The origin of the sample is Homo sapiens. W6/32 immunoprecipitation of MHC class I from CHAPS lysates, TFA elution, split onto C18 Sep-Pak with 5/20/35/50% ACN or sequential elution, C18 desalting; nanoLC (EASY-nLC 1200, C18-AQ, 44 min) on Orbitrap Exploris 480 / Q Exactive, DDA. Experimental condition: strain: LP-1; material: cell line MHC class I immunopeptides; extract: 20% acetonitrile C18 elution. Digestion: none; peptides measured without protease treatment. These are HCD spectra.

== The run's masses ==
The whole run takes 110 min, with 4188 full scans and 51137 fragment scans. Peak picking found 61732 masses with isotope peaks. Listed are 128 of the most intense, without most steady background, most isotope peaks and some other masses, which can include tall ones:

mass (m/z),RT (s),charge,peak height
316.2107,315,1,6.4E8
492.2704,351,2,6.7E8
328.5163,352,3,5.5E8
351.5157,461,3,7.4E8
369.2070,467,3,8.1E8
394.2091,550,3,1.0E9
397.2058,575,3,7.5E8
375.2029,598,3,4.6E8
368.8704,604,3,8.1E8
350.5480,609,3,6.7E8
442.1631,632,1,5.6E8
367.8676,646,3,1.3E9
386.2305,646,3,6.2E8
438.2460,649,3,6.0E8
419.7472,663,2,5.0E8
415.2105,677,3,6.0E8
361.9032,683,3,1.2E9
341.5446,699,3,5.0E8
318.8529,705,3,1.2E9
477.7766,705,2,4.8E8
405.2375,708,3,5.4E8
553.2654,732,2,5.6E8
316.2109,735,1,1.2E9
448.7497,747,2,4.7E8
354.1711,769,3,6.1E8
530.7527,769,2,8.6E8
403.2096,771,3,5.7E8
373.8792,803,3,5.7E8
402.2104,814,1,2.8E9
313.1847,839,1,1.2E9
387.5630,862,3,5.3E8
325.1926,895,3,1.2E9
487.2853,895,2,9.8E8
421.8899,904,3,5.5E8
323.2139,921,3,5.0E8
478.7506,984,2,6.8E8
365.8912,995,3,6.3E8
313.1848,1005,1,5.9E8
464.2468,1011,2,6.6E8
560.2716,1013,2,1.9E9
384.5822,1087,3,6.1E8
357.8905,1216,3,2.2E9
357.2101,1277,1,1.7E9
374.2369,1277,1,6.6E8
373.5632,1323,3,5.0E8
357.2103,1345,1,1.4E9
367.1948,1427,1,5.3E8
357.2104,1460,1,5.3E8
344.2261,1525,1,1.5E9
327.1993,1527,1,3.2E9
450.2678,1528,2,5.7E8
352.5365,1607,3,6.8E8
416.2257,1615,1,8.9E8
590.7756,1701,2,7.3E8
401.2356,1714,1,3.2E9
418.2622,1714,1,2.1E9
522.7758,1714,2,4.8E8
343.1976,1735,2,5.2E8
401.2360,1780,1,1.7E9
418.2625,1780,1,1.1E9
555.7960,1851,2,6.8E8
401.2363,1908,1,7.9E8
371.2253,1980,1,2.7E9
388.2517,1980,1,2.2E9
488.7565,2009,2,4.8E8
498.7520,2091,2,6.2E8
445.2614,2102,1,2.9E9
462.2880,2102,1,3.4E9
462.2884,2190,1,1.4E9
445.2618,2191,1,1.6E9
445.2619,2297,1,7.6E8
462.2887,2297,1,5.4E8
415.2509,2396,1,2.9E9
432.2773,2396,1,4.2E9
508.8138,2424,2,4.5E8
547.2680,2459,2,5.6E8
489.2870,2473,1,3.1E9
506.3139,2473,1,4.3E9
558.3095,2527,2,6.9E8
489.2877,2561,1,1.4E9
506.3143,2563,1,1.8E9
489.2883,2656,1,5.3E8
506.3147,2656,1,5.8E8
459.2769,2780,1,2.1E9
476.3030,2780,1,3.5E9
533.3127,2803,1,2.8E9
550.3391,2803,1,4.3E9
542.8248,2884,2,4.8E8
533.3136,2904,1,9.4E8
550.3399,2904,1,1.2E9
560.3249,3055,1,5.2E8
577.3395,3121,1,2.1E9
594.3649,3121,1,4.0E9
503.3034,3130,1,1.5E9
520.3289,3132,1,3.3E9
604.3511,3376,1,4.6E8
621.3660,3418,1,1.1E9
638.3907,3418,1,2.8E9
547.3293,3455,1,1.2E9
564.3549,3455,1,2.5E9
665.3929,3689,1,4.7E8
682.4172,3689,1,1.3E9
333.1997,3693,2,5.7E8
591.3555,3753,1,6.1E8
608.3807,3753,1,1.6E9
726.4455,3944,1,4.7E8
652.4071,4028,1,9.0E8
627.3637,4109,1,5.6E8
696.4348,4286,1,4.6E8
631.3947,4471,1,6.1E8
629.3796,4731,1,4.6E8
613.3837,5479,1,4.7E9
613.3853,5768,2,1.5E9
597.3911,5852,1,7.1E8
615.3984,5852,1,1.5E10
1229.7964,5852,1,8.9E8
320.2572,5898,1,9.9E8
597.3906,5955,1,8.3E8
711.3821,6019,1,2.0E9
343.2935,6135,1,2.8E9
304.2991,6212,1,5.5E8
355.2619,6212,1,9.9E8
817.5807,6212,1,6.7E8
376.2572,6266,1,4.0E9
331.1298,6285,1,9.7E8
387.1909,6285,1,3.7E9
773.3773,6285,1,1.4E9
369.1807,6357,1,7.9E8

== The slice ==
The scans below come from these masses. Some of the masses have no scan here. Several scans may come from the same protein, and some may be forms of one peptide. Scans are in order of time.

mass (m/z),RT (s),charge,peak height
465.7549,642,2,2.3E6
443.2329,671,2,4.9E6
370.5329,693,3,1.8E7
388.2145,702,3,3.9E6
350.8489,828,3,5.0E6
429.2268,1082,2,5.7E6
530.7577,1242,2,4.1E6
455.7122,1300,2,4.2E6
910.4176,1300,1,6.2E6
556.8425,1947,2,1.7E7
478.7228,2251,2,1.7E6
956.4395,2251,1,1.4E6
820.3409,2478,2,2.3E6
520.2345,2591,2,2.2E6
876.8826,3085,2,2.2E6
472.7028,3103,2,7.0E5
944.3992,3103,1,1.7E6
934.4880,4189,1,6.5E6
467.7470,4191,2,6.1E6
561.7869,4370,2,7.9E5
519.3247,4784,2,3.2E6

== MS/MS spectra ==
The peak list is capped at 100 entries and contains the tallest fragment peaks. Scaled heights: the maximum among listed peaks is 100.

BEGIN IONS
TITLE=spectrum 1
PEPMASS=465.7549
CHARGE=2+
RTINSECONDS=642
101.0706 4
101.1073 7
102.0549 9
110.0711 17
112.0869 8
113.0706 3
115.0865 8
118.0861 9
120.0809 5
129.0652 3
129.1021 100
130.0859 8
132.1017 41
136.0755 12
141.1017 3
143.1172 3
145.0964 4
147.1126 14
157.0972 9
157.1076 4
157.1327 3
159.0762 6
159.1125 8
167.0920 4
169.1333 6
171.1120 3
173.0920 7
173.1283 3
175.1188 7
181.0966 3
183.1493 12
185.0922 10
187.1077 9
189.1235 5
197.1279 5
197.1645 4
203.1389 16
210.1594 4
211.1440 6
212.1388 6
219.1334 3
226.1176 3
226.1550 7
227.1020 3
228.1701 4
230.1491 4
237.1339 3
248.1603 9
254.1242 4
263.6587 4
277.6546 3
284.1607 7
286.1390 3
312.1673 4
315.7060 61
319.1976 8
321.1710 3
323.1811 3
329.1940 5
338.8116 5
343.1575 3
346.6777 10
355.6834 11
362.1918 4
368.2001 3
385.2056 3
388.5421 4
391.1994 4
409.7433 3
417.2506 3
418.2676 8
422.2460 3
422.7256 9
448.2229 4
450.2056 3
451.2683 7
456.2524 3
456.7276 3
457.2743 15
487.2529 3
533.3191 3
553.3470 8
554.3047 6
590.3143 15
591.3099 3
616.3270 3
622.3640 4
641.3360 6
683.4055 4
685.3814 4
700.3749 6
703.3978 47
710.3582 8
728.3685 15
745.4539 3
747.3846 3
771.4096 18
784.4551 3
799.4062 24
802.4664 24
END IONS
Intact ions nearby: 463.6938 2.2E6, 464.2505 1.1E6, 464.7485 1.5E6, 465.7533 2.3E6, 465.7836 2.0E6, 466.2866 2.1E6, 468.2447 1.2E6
Fragment ions: [(132.1017, "y1+ +L"), (203.1389, "y2+ +A"), (173.0920, "b2+ +TA"), (329.1940, "b3+ +R"), (554.3047, "b5+ +PQ"), (277.6546, "b5++"), (641.3360, "b6+ +S"), (321.1710, "b6++"), (728.3685, "b7+ +S"), (799.4062, "b8+ +A"), (487.2529, "y5-H2O+"), (312.1673, "b3-NH3+"), (710.3582, "b7-H2O+"), (355.6834, "b7-H2O++"), (391.1994, "b8-H2O++"), (145.0964, "a2+"), (700.3749, "a7+"), (771.4096, "a8+"), (101.0706, "imm. Q"), (112.0869, "imm. R-NH3")]
Top candidate: TARPQSSAL
Match probability: 99%
From: Homologous recombination OB-fold protein (HROB, Q8N3J3)

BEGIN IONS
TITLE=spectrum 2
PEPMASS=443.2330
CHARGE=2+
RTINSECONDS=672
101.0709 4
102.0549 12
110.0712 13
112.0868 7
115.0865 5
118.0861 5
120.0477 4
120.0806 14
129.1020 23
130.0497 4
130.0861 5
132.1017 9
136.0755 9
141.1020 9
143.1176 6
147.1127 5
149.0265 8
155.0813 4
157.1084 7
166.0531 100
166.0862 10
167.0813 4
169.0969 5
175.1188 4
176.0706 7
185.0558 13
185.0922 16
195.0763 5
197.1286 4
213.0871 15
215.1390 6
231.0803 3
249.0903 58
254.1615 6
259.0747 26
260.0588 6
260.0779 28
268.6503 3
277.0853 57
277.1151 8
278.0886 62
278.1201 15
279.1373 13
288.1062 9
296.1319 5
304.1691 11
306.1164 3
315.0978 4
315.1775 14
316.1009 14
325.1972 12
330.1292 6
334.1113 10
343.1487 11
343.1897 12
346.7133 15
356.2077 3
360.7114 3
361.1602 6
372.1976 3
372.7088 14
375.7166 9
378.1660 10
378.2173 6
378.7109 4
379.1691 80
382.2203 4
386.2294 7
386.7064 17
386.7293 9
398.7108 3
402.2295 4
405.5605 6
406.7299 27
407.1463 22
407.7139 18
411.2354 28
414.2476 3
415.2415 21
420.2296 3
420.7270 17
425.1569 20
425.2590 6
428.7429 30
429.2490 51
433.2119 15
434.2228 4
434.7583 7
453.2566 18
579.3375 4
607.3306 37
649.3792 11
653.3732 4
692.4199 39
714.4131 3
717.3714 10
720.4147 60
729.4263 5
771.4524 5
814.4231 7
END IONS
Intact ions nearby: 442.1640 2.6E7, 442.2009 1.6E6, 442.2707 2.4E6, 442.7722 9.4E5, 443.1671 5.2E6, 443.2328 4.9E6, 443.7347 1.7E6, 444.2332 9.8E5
Fragment ions: [(166.0531, "y1+ +M(ox)"), (279.1373, "y2+ +L"), (433.2119, "y4+ +PG"), (717.3714, "y6+ +RQ"), (814.4231, "y7+ +P"), (407.7139, "y7++"), (169.0969, "b2+ +AP"), (325.1972, "b3+ +R"), (453.2566, "b4+ +Q"), (607.3306, "b6+ +PG"), (304.1691, "b6++"), (720.4147, "b7+ +L"), (360.7114, "b7++"), (102.0549, "y1-CH4SO+"), (215.1390, "y2-CH4SO+"), (653.3732, "y6-CH4SO+"), (375.7166, "y7-CH4SO++"), (141.1020, "a2+"), (425.2590, "a4+"), (579.3375, "a6+"), (692.4199, "a7+"), (411.2354, "prec-CH4SO++"), (382.2203, "int(PRQ)"), (649.3792, "int(PRQPGL)"), (101.0709, "imm. Q"), (112.0868, "imm. R-NH3")]
Top candidate: APRQPGLM(ox)
Match probability: 99%
From: Coiled-coil-helix-coiled-coil-helix domain-containing protein 2 (CHCHD2, Q9Y6H1) (or a close relative)

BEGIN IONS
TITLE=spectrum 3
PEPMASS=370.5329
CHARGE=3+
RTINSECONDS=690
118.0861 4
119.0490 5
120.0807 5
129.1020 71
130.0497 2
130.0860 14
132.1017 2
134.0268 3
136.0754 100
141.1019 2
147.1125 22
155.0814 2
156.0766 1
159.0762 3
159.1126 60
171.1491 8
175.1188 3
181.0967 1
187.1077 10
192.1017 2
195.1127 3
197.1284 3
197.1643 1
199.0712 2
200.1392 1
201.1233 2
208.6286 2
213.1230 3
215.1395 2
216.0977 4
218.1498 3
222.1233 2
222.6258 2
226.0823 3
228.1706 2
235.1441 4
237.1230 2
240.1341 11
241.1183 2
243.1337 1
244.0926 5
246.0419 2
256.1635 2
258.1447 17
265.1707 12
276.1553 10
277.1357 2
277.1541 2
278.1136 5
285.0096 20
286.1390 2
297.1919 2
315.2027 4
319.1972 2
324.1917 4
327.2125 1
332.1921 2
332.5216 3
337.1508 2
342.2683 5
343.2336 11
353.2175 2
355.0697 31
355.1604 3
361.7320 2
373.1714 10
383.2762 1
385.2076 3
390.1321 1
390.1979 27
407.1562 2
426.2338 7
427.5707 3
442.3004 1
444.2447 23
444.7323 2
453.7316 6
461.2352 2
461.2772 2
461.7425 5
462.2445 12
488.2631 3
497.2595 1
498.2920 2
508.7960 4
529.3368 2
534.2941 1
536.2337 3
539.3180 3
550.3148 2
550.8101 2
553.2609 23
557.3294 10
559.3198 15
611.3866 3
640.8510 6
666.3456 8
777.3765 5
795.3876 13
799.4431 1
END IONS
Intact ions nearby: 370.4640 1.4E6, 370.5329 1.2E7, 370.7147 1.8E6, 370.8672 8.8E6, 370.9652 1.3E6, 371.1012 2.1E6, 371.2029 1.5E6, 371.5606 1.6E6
Fragment ions: [(147.1125, "y1+ +K"), (276.1553, "y2+ +E"), (390.1979, "y3+ +N"), (553.2609, "y4+ +Y"), (277.1357, "y4++"), (666.3456, "y5+ +I"), (795.3876, "y6+ +E"), (462.2445, "y7++ +K"), (187.1077, "b2+ +SV"), (315.2027, "b3+ +K"), (444.2447, "b4+ +E"), (222.6258, "b4++"), (557.3294, "b5+ +I"), (129.1020, "y1-H2O+"), (130.0860, "y1-NH3+"), (258.1447, "y2-H2O+"), (373.1714, "y3-NH3+"), (536.2337, "y4-NH3+"), (777.3765, "y6-H2O+"), (453.7316, "y7-NH3++"), (297.1919, "b3-H2O+"), (426.2338, "b4-H2O+"), (539.3180, "b5-H2O+"), (159.1126, "a2+"), (529.3368, "a5+"), (215.1395, "int(EI-CO)"), (216.0977, "int(NE-CO)"), (226.0823, "int(NE-H2O)"), (228.1706, "int(VK)"), (243.1337, "int(EI)"), (244.0926, "int(NE)"), (277.1541, "int(IY)"), (278.1136, "int(YN)"), (407.1562, "int(YNE)"), (534.2941, "int(KEIY)"), (136.0754, "imm. Y")]
Top candidate: SVKEIYNEK
Match probability: 99%
From: Eukaryotic translation initiation factor 3 subunit E (EIF3E, P60228)

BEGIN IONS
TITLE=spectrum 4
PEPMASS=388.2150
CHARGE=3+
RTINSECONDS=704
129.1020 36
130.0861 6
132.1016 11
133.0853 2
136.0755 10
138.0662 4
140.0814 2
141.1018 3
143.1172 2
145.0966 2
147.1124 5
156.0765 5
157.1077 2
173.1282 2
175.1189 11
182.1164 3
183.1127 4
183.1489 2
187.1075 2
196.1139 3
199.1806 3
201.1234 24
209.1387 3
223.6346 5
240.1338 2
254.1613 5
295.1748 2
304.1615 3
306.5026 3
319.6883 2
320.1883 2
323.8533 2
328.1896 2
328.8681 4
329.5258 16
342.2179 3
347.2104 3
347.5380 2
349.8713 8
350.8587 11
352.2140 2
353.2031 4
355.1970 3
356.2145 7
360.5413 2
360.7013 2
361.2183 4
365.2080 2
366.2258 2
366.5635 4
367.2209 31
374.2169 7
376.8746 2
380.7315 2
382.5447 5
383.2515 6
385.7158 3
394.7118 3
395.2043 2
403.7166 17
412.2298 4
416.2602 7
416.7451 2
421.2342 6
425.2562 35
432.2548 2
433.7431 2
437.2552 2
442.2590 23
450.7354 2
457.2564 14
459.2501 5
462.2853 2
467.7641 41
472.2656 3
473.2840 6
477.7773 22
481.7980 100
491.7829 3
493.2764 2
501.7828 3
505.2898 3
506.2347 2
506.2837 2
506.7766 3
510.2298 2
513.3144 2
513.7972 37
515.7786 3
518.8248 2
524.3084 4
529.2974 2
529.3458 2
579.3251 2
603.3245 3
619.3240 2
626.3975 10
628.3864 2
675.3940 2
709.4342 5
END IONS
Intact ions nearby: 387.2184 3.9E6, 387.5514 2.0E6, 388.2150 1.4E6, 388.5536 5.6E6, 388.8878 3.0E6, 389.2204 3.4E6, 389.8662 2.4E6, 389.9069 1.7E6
Fragment ions: [(175.1189, "y1+ +R"), (403.7166, "y6++"), (467.7641, "y7++ +K"), (524.3084, "y8++ +L"), (349.8713, "y8+++"), (385.7158, "b6++"), (459.2501, "b7++ +F"), (157.1077, "y1-H2O+"), (394.7118, "y6-H2O++"), (395.2043, "y6-NH3++"), (450.7354, "b7-NH3++"), (201.1234, "a2+"), (382.5447, "prec-NH3+++")]
Top candidate: DLKQREFAR
Match probability: 98%
From: G patch domain-containing protein 8 (GPATCH8, Q9UKJ3)

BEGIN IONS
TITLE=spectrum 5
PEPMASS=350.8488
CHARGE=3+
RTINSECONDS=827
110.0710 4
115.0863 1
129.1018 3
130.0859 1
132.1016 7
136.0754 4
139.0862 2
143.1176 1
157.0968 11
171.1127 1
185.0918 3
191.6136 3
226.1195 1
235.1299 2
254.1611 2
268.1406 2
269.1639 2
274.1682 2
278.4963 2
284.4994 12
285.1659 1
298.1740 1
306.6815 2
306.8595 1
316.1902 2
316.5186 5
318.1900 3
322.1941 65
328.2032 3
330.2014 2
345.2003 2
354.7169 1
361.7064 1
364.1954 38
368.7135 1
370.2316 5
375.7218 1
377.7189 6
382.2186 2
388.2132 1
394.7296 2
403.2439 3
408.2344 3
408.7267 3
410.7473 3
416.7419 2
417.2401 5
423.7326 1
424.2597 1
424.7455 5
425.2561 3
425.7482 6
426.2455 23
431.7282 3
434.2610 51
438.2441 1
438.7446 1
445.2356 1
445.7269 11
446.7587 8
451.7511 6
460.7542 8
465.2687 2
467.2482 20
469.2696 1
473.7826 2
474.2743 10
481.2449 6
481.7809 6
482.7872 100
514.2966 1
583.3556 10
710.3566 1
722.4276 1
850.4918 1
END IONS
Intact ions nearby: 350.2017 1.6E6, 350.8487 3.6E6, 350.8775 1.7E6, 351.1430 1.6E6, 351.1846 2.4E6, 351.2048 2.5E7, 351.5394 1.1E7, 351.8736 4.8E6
Fragment ions: -
Top candidate: not identified

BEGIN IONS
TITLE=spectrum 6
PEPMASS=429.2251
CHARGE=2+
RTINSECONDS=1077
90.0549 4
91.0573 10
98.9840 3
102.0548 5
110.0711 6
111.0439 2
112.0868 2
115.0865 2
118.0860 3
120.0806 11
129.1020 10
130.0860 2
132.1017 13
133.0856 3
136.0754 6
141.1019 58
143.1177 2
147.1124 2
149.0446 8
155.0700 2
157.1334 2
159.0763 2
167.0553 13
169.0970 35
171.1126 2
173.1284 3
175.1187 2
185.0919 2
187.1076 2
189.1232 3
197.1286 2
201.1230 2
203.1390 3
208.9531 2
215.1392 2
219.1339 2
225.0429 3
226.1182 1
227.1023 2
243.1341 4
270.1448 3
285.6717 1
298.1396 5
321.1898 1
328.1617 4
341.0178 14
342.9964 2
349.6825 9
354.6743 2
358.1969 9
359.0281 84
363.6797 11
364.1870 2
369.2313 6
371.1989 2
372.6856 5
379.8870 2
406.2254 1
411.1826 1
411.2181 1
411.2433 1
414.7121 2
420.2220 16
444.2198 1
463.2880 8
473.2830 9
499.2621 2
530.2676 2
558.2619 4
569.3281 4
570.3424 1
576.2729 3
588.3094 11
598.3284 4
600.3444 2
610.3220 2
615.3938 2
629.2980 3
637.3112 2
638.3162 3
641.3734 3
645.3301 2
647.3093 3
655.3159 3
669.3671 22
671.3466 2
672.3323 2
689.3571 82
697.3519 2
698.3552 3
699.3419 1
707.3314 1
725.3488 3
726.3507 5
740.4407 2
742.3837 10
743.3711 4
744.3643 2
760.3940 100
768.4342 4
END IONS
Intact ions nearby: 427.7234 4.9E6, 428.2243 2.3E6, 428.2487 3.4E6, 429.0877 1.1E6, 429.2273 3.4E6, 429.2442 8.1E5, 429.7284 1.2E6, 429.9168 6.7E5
Fragment ions: [(132.1017, "y1+ +L"), (203.1390, "y2+ +A"), (473.2830, "y4+ +RN"), (588.3094, "y5+ +D"), (689.3571, "y6+ +T"), (760.3940, "y7+ +A"), (169.0970, "b2+ +PA"), (270.1448, "b3+ +T"), (655.3159, "b6+ +DRN"), (328.1617, "b6++"), (726.3507, "b7+ +A"), (363.6797, "b7++"), (671.3466, "y6-H2O+"), (672.3323, "y6-NH3+"), (742.3837, "y7-H2O+"), (743.3711, "y7-NH3+"), (637.3112, "b6-H2O+"), (354.6743, "b7-H2O++"), (141.1019, "a2+"), (698.3552, "a7+"), (420.2220, "prec-H2O++"), (444.2198, "int(ATDR)"), (112.0868, "imm. R-NH3")]
Top candidate: PATDRNAL
Match probability: 99%
From: Eukaryotic translation initiation factor 3 subunit E (EIF3E, P60228)

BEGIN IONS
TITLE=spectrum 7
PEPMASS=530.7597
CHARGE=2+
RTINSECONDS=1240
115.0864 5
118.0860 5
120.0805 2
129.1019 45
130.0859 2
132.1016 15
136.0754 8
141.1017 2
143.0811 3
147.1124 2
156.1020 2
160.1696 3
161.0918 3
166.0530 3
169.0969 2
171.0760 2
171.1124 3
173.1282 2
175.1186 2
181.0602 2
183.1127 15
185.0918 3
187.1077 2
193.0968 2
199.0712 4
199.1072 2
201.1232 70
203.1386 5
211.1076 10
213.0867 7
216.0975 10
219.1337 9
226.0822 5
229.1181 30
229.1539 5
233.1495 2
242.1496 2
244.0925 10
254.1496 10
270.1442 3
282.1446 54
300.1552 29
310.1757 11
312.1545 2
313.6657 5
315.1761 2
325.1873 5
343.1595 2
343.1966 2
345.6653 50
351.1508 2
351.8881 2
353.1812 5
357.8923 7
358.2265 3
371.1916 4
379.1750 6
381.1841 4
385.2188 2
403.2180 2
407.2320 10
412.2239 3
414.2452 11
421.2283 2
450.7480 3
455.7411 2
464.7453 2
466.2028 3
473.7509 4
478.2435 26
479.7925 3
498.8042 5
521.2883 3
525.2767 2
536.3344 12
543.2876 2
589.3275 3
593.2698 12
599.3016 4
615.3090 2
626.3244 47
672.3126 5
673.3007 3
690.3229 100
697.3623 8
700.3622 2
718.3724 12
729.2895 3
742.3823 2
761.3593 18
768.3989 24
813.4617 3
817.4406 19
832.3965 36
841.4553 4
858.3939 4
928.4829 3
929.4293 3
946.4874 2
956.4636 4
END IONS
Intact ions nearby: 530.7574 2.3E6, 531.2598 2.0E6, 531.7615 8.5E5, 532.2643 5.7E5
Fragment ions: [(166.0530, "y1+ +M(ox)"), (379.1750, "y3+ +GR"), (478.2435, "y4+ +V"), (593.2698, "y5+ +D"), (690.3229, "y6+ +P"), (345.6653, "y6++"), (761.3593, "y7+ +A"), (381.1841, "y7++"), (832.3965, "y8+ +A"), (229.1181, "b2+ +EV"), (300.1552, "b3+ +A"), (371.1916, "b4+ +A"), (315.1761, "y3-CH4SO+"), (414.2452, "y4-CH4SO+"), (626.3244, "y6-CH4SO+"), (672.3126, "y6-H2O+"), (673.3007, "y6-NH3+"), (313.6657, "y6-CH4SO++"), (697.3623, "y7-CH4SO+"), (768.3989, "y8-CH4SO+"), (211.1076, "b2-H2O+"), (282.1446, "b3-H2O+"), (353.1812, "b4-H2O+"), (201.1232, "a2+"), (343.1966, "a4+"), (115.0864, "int(AA-CO)"), (141.1017, "int(AP-CO)"), (143.0811, "int(AA)"), (169.0969, "int(AP)"), (171.1124, "int(VA)"), (185.0918, "int(PD-CO)"), (213.0867, "int(PD)"), (242.1496, "int(VAA)"), (312.1545, "int(PDV)"), (525.2767, "int(PDVGR)")]
Top candidate: EVAAPDVGRM(ox)
Match probability: 99%
From: Flotillin-2 (FLOT2, Q14254)

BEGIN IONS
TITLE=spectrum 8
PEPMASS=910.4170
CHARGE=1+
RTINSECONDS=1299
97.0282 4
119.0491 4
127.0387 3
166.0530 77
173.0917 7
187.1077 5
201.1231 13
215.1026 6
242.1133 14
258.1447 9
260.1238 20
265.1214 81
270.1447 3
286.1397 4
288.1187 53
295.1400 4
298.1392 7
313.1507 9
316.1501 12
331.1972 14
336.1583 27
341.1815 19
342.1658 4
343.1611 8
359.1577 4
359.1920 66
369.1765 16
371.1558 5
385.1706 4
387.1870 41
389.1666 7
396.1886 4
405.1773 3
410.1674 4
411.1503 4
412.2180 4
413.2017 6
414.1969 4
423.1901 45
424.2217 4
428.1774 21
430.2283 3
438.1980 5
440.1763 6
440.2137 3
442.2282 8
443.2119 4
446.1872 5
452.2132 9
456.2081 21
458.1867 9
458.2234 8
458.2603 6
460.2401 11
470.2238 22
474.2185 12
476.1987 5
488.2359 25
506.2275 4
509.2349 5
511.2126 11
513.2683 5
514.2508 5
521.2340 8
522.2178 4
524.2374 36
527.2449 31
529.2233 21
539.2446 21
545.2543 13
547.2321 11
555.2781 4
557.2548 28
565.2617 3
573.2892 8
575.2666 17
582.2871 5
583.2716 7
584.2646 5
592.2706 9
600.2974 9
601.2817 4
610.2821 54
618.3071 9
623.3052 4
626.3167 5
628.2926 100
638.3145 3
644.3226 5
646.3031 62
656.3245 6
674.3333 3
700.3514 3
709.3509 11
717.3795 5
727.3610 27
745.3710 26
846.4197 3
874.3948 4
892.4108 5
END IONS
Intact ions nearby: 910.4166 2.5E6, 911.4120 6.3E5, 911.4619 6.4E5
Fragment ions: [(166.0530, "y1+ +M(ox)"), (265.1214, "y2+ +V"), (336.1583, "y3+ +A"), (423.1901, "y4+ +S"), (524.2374, "y5+ +T"), (623.3052, "y6+ +V"), (173.0917, "b2+ +TA"), (288.1187, "b3+ +D"), (387.1870, "b4+ +V"), (488.2359, "b5+ +T"), (575.2666, "b6+ +S"), (646.3031, "b7+ +A"), (745.3710, "b8+ +V"), (201.1231, "y2-CH4SO+"), (405.1773, "y4-H2O+"), (506.2275, "y5-H2O+"), (674.3333, "y7-CH4SO+"), (369.1765, "b4-H2O+"), (470.2238, "b5-H2O+"), (557.2548, "b6-H2O+"), (628.2926, "b7-H2O+"), (727.3610, "b8-H2O+"), (260.1238, "a3+"), (359.1920, "a4+"), (460.2401, "a5+"), (618.3071, "a7+"), (717.3795, "a8+"), (846.4197, "prec-CH4SO+"), (892.4108, "prec-H2O+"), (187.1077, "int(DV-CO)"), (215.1026, "int(DV)"), (258.1447, "int(SAV)"), (286.1397, "int(ADV)"), (298.1392, "int(DVT-H2O)"), (316.1501, "int(DVT)")]
Top candidate: TADVTSAVM(ox)
Match probability: 99%
From: SCY1-like protein 2 (SCYL2, Q6P3W7)

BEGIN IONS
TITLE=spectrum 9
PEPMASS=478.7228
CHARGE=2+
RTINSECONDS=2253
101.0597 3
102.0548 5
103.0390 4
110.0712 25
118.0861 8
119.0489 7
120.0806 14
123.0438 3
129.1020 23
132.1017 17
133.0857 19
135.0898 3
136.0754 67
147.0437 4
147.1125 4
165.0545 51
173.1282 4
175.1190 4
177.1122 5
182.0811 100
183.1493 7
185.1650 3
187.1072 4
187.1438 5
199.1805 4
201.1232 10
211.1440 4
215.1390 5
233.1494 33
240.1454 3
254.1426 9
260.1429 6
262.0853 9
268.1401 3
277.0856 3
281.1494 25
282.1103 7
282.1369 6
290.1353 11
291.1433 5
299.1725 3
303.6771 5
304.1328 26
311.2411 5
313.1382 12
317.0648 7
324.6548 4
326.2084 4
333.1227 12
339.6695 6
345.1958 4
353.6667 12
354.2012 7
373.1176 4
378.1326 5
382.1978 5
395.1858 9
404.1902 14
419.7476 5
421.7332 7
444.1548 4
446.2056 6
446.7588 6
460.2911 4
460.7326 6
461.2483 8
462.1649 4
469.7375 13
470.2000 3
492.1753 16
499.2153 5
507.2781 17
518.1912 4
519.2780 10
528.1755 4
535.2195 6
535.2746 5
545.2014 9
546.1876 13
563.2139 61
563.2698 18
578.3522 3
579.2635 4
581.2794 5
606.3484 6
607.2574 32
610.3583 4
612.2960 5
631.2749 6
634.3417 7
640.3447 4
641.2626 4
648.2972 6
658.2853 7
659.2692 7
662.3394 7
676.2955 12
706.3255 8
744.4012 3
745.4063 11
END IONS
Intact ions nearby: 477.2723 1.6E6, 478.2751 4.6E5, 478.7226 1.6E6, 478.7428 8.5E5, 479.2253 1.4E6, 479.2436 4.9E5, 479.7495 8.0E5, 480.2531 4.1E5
Fragment ions: [(182.0811, "y1+ +Y"), (281.1494, "y2+ +V"), (378.1326, "b3+ +TEM(ox)"), (492.1753, "b4+ +N"), (563.2139, "b5+ +A"), (676.2955, "b6+ +I"), (499.2153, "b5-CH4SO+"), (545.2014, "b5-H2O+"), (546.1876, "b5-NH3+"), (612.2960, "b6-CH4SO+"), (658.2853, "b6-H2O+"), (659.2692, "b6-NH3+"), (535.2195, "a5+"), (648.2972, "a6+"), (299.1725, "int(NAI)"), (333.1227, "int(M(ox)NA)"), (446.2056, "int(M(ox)NAI)"), (462.1649, "int(EM(ox)NA)"), (102.0548, "imm. E"), (136.0754, "imm. Y")]
Top candidate: TEM(ox)NAIVY
Match probability: 99%
From: Chromodomain-helicase-DNA-binding protein 6 (CHD6, Q8TD26)

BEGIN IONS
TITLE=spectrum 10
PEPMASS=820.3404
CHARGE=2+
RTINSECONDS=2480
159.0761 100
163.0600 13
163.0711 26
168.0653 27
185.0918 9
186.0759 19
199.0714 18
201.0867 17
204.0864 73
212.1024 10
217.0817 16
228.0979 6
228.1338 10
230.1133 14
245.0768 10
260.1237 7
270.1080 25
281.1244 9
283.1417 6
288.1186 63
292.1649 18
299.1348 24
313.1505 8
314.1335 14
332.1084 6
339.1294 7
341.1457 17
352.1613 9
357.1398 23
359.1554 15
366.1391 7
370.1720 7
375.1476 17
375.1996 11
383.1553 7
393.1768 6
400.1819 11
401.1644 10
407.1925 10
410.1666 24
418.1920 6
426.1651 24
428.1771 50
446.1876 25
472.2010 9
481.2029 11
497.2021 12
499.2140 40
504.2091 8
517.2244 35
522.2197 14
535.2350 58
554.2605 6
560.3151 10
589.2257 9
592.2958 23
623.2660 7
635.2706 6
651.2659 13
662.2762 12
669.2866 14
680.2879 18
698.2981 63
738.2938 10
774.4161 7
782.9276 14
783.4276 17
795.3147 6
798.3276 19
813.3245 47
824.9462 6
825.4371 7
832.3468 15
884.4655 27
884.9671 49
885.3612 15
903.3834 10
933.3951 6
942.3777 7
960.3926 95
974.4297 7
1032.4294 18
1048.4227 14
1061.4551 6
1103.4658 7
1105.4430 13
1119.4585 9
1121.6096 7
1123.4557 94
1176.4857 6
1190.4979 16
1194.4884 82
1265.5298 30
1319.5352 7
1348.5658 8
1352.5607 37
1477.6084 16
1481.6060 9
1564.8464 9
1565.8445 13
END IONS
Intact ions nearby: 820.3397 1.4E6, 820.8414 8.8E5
Fragment ions: [(163.0711, "y2+ +SG"), (535.2350, "y5+ +KDE"), (698.2981, "y6+ +Y"), (813.3245, "y7+ +D"), (960.3926, "y8+ +F"), (1123.4557, "y9+ +Y"), (1194.4884, "y10+ +A"), (1265.5298, "y11+ +A"), (1352.5607, "y12+ +S"), (1481.6060, "y13+ +E"), (159.0761, "b2+ +SA"), (288.1186, "b3+ +E"), (375.1476, "b4+ +S"), (446.1876, "b5+ +A"), (517.2244, "b6+ +A"), (680.2879, "b7+ +Y"), (942.3777, "b9+ +FD"), (1105.4430, "b10+ +Y"), (1348.5658, "b12+ +KD"), (1477.6084, "b13+ +E"), (795.3147, "y7-H2O+"), (1176.4857, "y10-H2O+"), (270.1080, "b3-H2O+"), (357.1398, "b4-H2O+"), (428.1771, "b5-H2O+"), (499.2140, "b6-H2O+"), (662.2762, "b7-H2O+"), (260.1237, "a3+"), (418.1920, "a5+"), (199.0714, "int(ES-H2O)"), (201.0867, "int(AE)"), (212.1024, "int(SAA-H2O)"), (217.0817, "int(ES)"), (230.1133, "int(SAA)"), (245.0768, "int(DE)"), (292.1649, "int(YK)"), (332.1084, "int(DES)"), (359.1554, "int(AESA)"), (393.1768, "int(SAAY)"), (407.1925, "int(DYK)"), (426.1651, "int(YFD)"), (497.2021, "int(AYFD)"), (522.2197, "int(DYKD)"), (554.2605, "int(FDYK)"), (589.2257, "int(YFDY)")]
Top candidate: SAESAAYFDYKDESG
Match probability: 99%
From: NEDD4 family-interacting protein 1 (NDFIP1, Q9BT67)

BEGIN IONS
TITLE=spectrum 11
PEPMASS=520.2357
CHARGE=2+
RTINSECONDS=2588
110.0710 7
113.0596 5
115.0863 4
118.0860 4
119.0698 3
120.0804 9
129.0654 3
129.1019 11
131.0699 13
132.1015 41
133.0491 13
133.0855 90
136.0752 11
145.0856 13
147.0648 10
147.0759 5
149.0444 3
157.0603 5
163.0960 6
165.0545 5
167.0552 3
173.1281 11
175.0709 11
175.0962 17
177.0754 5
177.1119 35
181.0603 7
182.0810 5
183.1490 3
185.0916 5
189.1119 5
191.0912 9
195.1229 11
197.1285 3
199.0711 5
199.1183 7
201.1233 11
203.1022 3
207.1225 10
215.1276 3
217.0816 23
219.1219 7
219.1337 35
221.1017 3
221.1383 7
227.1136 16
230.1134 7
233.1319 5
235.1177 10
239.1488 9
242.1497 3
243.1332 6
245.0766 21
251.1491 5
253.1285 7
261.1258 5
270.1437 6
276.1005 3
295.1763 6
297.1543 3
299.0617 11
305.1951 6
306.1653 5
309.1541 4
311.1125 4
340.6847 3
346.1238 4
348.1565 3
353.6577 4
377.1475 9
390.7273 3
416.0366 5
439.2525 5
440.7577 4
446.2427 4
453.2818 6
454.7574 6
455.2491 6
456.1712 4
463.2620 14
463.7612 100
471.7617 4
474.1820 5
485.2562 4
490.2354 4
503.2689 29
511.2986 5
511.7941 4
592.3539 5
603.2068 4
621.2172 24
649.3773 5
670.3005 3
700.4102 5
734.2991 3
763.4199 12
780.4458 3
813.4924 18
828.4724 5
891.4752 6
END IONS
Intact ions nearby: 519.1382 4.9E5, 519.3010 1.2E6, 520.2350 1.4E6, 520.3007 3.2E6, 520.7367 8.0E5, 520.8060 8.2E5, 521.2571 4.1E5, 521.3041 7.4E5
Fragment ions: [(132.1015, "y1+ +L"), (219.1337, "y2+ +S"), (306.1653, "y3+ +S"), (245.0766, "b2+ +DE"), (346.1238, "b3+ +T"), (474.1820, "b4+ +Q"), (621.2172, "b5+ +M(ox)"), (734.2991, "b6+ +I"), (201.1233, "y2-H2O+"), (456.1712, "b4-H2O+"), (603.2068, "b5-H2O+"), (670.3005, "b6-CH4SO+"), (217.0816, "a2+")]
Top candidate: DETQM(ox)ISSL
Match probability: 99%
From: Epidermal growth factor receptor substrate 15-like 1 (EPS15L1, Q9UBC2)

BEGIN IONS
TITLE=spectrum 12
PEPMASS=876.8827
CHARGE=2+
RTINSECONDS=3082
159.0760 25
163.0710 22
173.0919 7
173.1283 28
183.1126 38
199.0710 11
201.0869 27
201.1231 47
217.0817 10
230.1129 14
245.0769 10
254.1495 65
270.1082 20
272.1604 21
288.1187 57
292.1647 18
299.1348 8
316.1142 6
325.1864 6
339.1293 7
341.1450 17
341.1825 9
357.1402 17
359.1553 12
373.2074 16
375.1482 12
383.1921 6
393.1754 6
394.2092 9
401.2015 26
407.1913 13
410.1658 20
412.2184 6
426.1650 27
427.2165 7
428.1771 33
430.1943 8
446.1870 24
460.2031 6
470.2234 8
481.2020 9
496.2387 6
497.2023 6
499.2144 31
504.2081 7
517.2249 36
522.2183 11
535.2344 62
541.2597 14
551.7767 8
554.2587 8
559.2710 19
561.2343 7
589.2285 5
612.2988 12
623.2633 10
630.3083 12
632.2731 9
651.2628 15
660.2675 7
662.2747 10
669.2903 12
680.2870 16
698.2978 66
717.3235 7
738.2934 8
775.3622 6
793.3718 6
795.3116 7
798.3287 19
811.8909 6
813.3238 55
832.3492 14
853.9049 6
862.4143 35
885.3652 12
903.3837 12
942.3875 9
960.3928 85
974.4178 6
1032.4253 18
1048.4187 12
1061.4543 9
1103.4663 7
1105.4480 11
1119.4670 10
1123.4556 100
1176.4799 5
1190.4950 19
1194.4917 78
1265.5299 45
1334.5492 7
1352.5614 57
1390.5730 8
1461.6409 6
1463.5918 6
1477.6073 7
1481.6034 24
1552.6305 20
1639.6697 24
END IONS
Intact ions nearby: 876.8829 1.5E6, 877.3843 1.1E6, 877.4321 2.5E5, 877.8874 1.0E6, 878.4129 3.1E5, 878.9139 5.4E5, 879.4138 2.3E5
Compared with scan 10, this peptide measures about 113.08 Da heavier. Shared peaks include scan 10's y6+, y7+, y8+, y9+, y10+, y11+, y12+ and y13+. Moved by the same mass: scan 10's b2+ to 272.1604 (b3+ here), b3+ to 401.2015 (b4+ here), b5+ to 559.2710 (b6+ here), b6+ to 630.3083 (b7+ here), b7+ to 793.3718 (b8+ here).
Fragment ions: [(163.0710, "y2+ +SG"), (535.2344, "y5+ +KDE"), (698.2978, "y6+ +Y"), (813.3238, "y7+ +D"), (960.3928, "y8+ +F"), (1123.4556, "y9+ +Y"), (1194.4917, "y10+ +A"), (1265.5299, "y11+ +A"), (1352.5614, "y12+ +S"), (1481.6034, "y13+ +E"), (1552.6305, "y14+ +A"), (1639.6697, "y15+ +S"), (201.1231, "b2+ +IS"), (272.1604, "b3+ +A"), (401.2015, "b4+ +E"), (559.2710, "b6+ +SA"), (630.3083, "b7+ +A"), (793.3718, "b8+ +Y"), (1461.6409, "b13+"), (517.2249, "y5-H2O+"), (680.2870, "y6-H2O+"), (795.3116, "y7-H2O+"), (942.3875, "y8-H2O+"), (1105.4480, "y9-H2O+"), (1176.4799, "y10-H2O+"), (1334.5492, "y12-H2O+"), (1463.5918, "y13-H2O+"), (183.1126, "b2-H2O+"), (254.1495, "b3-H2O+"), (383.1921, "b4-H2O+"), (470.2234, "b5-H2O+"), (541.2597, "b6-H2O+"), (612.2988, "b7-H2O+"), (775.3622, "b8-H2O+"), (173.1283, "a2+"), (373.2074, "a4+"), (159.0760, "int(SA)"), (173.0919, "int(AE-CO)"), (199.0710, "int(ES-H2O)"), (201.0869, "int(AE)"), (217.0817, "int(ES)"), (230.1129, "int(SAA)"), (245.0769, "int(DE)"), (270.1082, "int(SAE-H2O)"), (288.1187, "int(SAE)"), (292.1647, "int(YK)"), (359.1553, "int(AESA)"), (375.1482, "int(SAES)"), (393.1754, "int(SAAY)"), (407.1913, "int(DYK)"), (426.1650, "int(YFD)"), (460.2031, "int(KDES)"), (497.2023, "int(AYFD)"), (522.2183, "int(DYKD)"), (554.2587, "int(FDYK)"), (589.2285, "int(YFDY)")]
Top candidate: ISAESAAYFDYKDESG
Match probability: 99%
From: NEDD4 family-interacting protein 1 (NDFIP1, Q9BT67)

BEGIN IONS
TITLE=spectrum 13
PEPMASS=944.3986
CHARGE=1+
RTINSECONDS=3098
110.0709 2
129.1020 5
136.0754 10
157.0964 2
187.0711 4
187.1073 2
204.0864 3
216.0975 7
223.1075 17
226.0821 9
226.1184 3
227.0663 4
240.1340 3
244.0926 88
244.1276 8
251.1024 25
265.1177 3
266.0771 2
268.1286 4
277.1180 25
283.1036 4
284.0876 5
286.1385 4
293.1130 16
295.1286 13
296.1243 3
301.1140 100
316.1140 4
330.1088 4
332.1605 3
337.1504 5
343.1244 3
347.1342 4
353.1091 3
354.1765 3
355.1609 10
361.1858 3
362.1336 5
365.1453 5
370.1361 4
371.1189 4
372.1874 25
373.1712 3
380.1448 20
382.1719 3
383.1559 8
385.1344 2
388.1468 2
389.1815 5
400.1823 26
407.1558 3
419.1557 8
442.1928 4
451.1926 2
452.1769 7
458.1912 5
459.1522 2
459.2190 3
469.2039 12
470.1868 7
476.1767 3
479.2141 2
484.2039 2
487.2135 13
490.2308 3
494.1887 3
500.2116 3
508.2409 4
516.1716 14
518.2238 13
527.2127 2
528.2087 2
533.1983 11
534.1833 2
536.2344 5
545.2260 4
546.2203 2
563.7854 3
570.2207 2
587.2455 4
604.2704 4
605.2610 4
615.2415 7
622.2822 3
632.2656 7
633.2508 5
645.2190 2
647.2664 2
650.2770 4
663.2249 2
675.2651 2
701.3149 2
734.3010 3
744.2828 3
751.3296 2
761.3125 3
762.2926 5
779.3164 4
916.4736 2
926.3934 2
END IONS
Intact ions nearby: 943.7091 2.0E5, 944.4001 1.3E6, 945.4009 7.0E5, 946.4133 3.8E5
Fragment ions: [(295.1286, "y2+ +EF"), (458.1912, "y3+ +Y"), (545.2260, "y4+ +S"), (701.3149, "y6+ +GV"), (244.0926, "b2+ +NE"), (301.1140, "b3+ +G"), (400.1823, "b4+ +V"), (487.2135, "b5+ +S"), (650.2770, "b6+ +Y"), (779.3164, "b7+ +E"), (277.1180, "y2-H2O+"), (527.2127, "y4-H2O+"), (382.1719, "b4-H2O+"), (383.1559, "b4-NH3+"), (469.2039, "b5-H2O+"), (470.1868, "b5-NH3+"), (632.2656, "b6-H2O+"), (633.2508, "b6-NH3+"), (761.3125, "b7-H2O+"), (762.2926, "b7-NH3+"), (216.0975, "a2+"), (372.1874, "a4+"), (459.2190, "a5+"), (622.2822, "a6+"), (751.3296, "a7+"), (926.3934, "prec-H2O+"), (129.1020, "int(GV-CO)"), (157.0964, "int(GV)"), (187.0711, "int(EG)"), (187.1073, "int(VS)"), (223.1075, "int(SY-CO)"), (226.1184, "int(GVS-H2O)"), (244.1276, "int(GVS)"), (251.1024, "int(SY)"), (265.1177, "int(YE-CO)"), (268.1286, "int(EGV-H2O)"), (286.1385, "int(EGV)"), (293.1130, "int(YE)"), (362.1336, "int(SYE-H2O)"), (373.1712, "int(EGVS)"), (380.1448, "int(SYE)"), (479.2141, "int(VSYE)"), (136.0754, "imm. Y")]
Top candidate: NEGVSYEF
Match probability: 99%
From: Signal-induced proliferation-associated 1-like protein 1 (SIPA1L1, O43166)

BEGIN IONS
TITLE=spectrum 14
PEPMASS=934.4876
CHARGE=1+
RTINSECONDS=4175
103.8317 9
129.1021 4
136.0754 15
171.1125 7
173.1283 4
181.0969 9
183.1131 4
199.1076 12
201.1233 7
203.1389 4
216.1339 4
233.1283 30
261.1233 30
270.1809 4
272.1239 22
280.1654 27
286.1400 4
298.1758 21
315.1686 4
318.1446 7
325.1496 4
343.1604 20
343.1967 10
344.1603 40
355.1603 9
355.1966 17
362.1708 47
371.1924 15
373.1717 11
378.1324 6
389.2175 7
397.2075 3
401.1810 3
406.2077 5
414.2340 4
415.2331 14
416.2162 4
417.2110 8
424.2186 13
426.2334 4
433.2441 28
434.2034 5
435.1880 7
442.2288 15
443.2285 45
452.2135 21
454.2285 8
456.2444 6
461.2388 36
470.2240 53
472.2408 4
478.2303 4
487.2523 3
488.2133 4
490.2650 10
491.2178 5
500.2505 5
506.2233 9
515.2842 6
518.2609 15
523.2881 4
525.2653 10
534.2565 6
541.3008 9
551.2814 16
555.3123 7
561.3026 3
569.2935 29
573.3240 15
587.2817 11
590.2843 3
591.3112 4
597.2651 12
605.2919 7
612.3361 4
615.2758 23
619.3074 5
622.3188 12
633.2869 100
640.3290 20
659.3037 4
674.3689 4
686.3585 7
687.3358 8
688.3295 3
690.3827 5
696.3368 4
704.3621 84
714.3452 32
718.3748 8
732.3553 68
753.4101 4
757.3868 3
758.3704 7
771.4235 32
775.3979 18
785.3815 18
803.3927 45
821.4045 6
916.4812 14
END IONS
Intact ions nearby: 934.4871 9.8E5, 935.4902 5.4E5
Fragment ions: [(203.1389, "y2+ +AL"), (573.3240, "y6+"), (674.3689, "y7+ +T"), (771.4235, "y8+ +P"), (261.1233, "b2+ +YP"), (362.1708, "b3+ +T"), (461.2388, "b4+ +V"), (518.2609, "b5+ +G"), (633.2869, "b6+ +D"), (732.3553, "b7+ +V"), (803.3927, "b8+ +A"), (456.2444, "y5-H2O+"), (555.3123, "y6-H2O+"), (753.4101, "y8-H2O+"), (443.2285, "b4-H2O+"), (500.2505, "b5-H2O+"), (615.2758, "b6-H2O+"), (714.3452, "b7-H2O+"), (785.3815, "b8-H2O+"), (233.1283, "a2+"), (433.2441, "a4+"), (490.2650, "a5+"), (605.2919, "a6+"), (704.3621, "a7+"), (775.3979, "a8+"), (916.4812, "prec-H2O+"), (171.1125, "int(VA)"), (173.1283, "int(TV-CO)"), (181.0969, "int(PT-H2O)"), (183.1131, "int(TV-H2O)"), (199.1076, "int(PT)"), (201.1233, "int(TV)"), (272.1239, "int(VGD)"), (280.1654, "int(PTV-H2O)"), (286.1400, "int(DVA)"), (298.1758, "int(PTV)"), (343.1604, "int(GDVA)"), (355.1966, "int(PTVG)"), (371.1924, "int(VGDV)"), (373.1717, "int(TVGD)"), (470.2240, "int(PTVGD)"), (569.2935, "int(PTVGDV)"), (136.0754, "imm. Y")]
Top candidate: YPTVGDVAL
Match probability: 99%
From: GPI-anchor transamidase component PIGU (PIGU, Q9H490)

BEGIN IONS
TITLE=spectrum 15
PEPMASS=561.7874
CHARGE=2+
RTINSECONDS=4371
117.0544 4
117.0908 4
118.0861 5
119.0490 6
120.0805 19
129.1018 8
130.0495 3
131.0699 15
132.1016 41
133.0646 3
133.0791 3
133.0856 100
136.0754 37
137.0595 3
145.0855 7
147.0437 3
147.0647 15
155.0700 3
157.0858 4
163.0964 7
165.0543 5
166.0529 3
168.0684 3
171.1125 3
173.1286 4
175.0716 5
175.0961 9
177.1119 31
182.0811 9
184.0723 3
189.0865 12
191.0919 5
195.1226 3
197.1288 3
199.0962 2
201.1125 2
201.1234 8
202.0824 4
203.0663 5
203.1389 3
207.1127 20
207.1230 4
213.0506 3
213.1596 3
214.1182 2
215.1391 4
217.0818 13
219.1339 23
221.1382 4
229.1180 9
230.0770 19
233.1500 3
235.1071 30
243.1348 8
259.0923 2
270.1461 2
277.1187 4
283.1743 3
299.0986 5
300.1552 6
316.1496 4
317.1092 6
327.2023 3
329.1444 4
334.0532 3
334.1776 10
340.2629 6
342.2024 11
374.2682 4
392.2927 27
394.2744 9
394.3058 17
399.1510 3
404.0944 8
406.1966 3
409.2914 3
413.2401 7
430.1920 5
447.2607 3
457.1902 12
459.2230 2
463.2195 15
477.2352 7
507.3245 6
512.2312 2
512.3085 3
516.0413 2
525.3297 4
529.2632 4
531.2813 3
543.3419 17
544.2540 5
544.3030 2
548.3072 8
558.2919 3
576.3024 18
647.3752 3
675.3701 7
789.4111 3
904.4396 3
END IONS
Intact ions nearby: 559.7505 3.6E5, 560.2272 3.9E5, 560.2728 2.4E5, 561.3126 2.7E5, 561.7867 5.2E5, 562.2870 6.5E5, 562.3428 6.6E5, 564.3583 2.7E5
Fragment ions: [(132.1016, "y1+ +L"), (219.1339, "y2+ +S"), (235.1071, "b2+ +YA"), (334.1776, "b3+ +V"), (463.2195, "b4+ +E"), (576.3024, "b5+ +L"), (675.3701, "b6+ +V"), (789.4111, "b7+ +N"), (904.4396, "b8+ +D"), (201.1234, "y2-H2O+"), (316.1496, "y3-H2O+"), (430.1920, "y4-H2O+"), (529.2632, "y5-H2O+"), (558.2919, "b5-H2O+"), (207.1127, "a2+"), (548.3072, "a5+"), (647.3752, "a6+"), (299.0986, "int(NDS-H2O)"), (300.1552, "int(AVE)"), (317.1092, "int(NDS)"), (327.2023, "int(LVN)"), (329.1444, "int(VND)"), (342.2024, "int(VEL)"), (413.2401, "int(AVEL)"), (136.0754, "imm. Y")]
Top candidate: YAVELVNDSL
Match probability: 99%
From: Ubiquitin-conjugating enzyme E2 Q1 (UBE2Q1, Q7Z7E8)

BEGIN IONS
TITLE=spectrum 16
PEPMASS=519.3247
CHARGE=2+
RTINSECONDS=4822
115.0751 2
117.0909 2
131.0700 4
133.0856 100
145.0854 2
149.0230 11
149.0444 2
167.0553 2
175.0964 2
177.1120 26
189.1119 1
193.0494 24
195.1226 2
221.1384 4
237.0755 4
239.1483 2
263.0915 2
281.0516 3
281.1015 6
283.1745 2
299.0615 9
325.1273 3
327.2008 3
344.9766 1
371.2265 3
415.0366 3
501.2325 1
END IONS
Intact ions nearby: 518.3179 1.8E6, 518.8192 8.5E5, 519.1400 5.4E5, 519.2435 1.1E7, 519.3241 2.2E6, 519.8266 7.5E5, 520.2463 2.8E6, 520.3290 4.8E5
Fragment ions: -
Top candidate: unidentified

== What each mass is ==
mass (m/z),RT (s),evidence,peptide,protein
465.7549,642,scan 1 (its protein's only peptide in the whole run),TARPQSSAL,HROB (rests on one peptide)
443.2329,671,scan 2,APRQPGLM(ox),CHCHD2 (or a close relative)
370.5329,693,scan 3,SVKEIYNEK,EIF3E
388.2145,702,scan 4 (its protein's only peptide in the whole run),DLKQREFAR,GPATCH8 (rests on one peptide)
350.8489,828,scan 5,unassigned,-
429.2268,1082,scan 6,PATDRNAL,EIF3E
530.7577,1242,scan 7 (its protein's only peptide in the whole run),EVAAPDVGRM(ox),FLOT2 (rests on one peptide)
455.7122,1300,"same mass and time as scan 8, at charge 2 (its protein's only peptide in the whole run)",TADVTSAVM(ox),SCYL2 (rests on one peptide)
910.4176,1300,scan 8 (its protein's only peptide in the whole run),TADVTSAVM(ox),SCYL2 (rests on one peptide)
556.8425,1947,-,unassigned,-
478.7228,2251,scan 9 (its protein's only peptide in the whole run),TEM(ox)NAIVY,CHD6 (rests on one peptide)
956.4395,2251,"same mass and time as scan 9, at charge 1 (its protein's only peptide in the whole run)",TEM(ox)NAIVY,CHD6 (rests on one peptide)
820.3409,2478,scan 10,SAESAAYFDYKDESG,NDFIP1
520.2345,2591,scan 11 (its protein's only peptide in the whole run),DETQM(ox)ISSL,EPS15L1 (rests on one peptide)
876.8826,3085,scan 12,ISAESAAYFDYKDESG,NDFIP1
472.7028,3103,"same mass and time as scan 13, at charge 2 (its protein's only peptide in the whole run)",NEGVSYEF,SIPA1L1 (rests on one peptide)
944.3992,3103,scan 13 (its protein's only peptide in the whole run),NEGVSYEF,SIPA1L1 (rests on one peptide)
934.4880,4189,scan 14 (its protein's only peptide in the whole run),YPTVGDVAL,PIGU (rests on one peptide)
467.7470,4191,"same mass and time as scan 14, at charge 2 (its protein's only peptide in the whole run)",YPTVGDVAL,PIGU (rests on one peptide)
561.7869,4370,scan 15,YAVELVNDSL,UBE2Q1
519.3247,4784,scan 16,unassigned,-

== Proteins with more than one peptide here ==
- Scans 3 and 6: 2 peptides of Eukaryotic translation initiation factor 3 subunit E (EIF3E, P60228). These scans cover residues 27-35 and 159-166 of its 445 residues.
- Scans 10 and 12: 2 peptides of NEDD4 family-interacting protein 1 (NDFIP1, Q9BT67). These scans cover residues 45-60 of its 221 residues.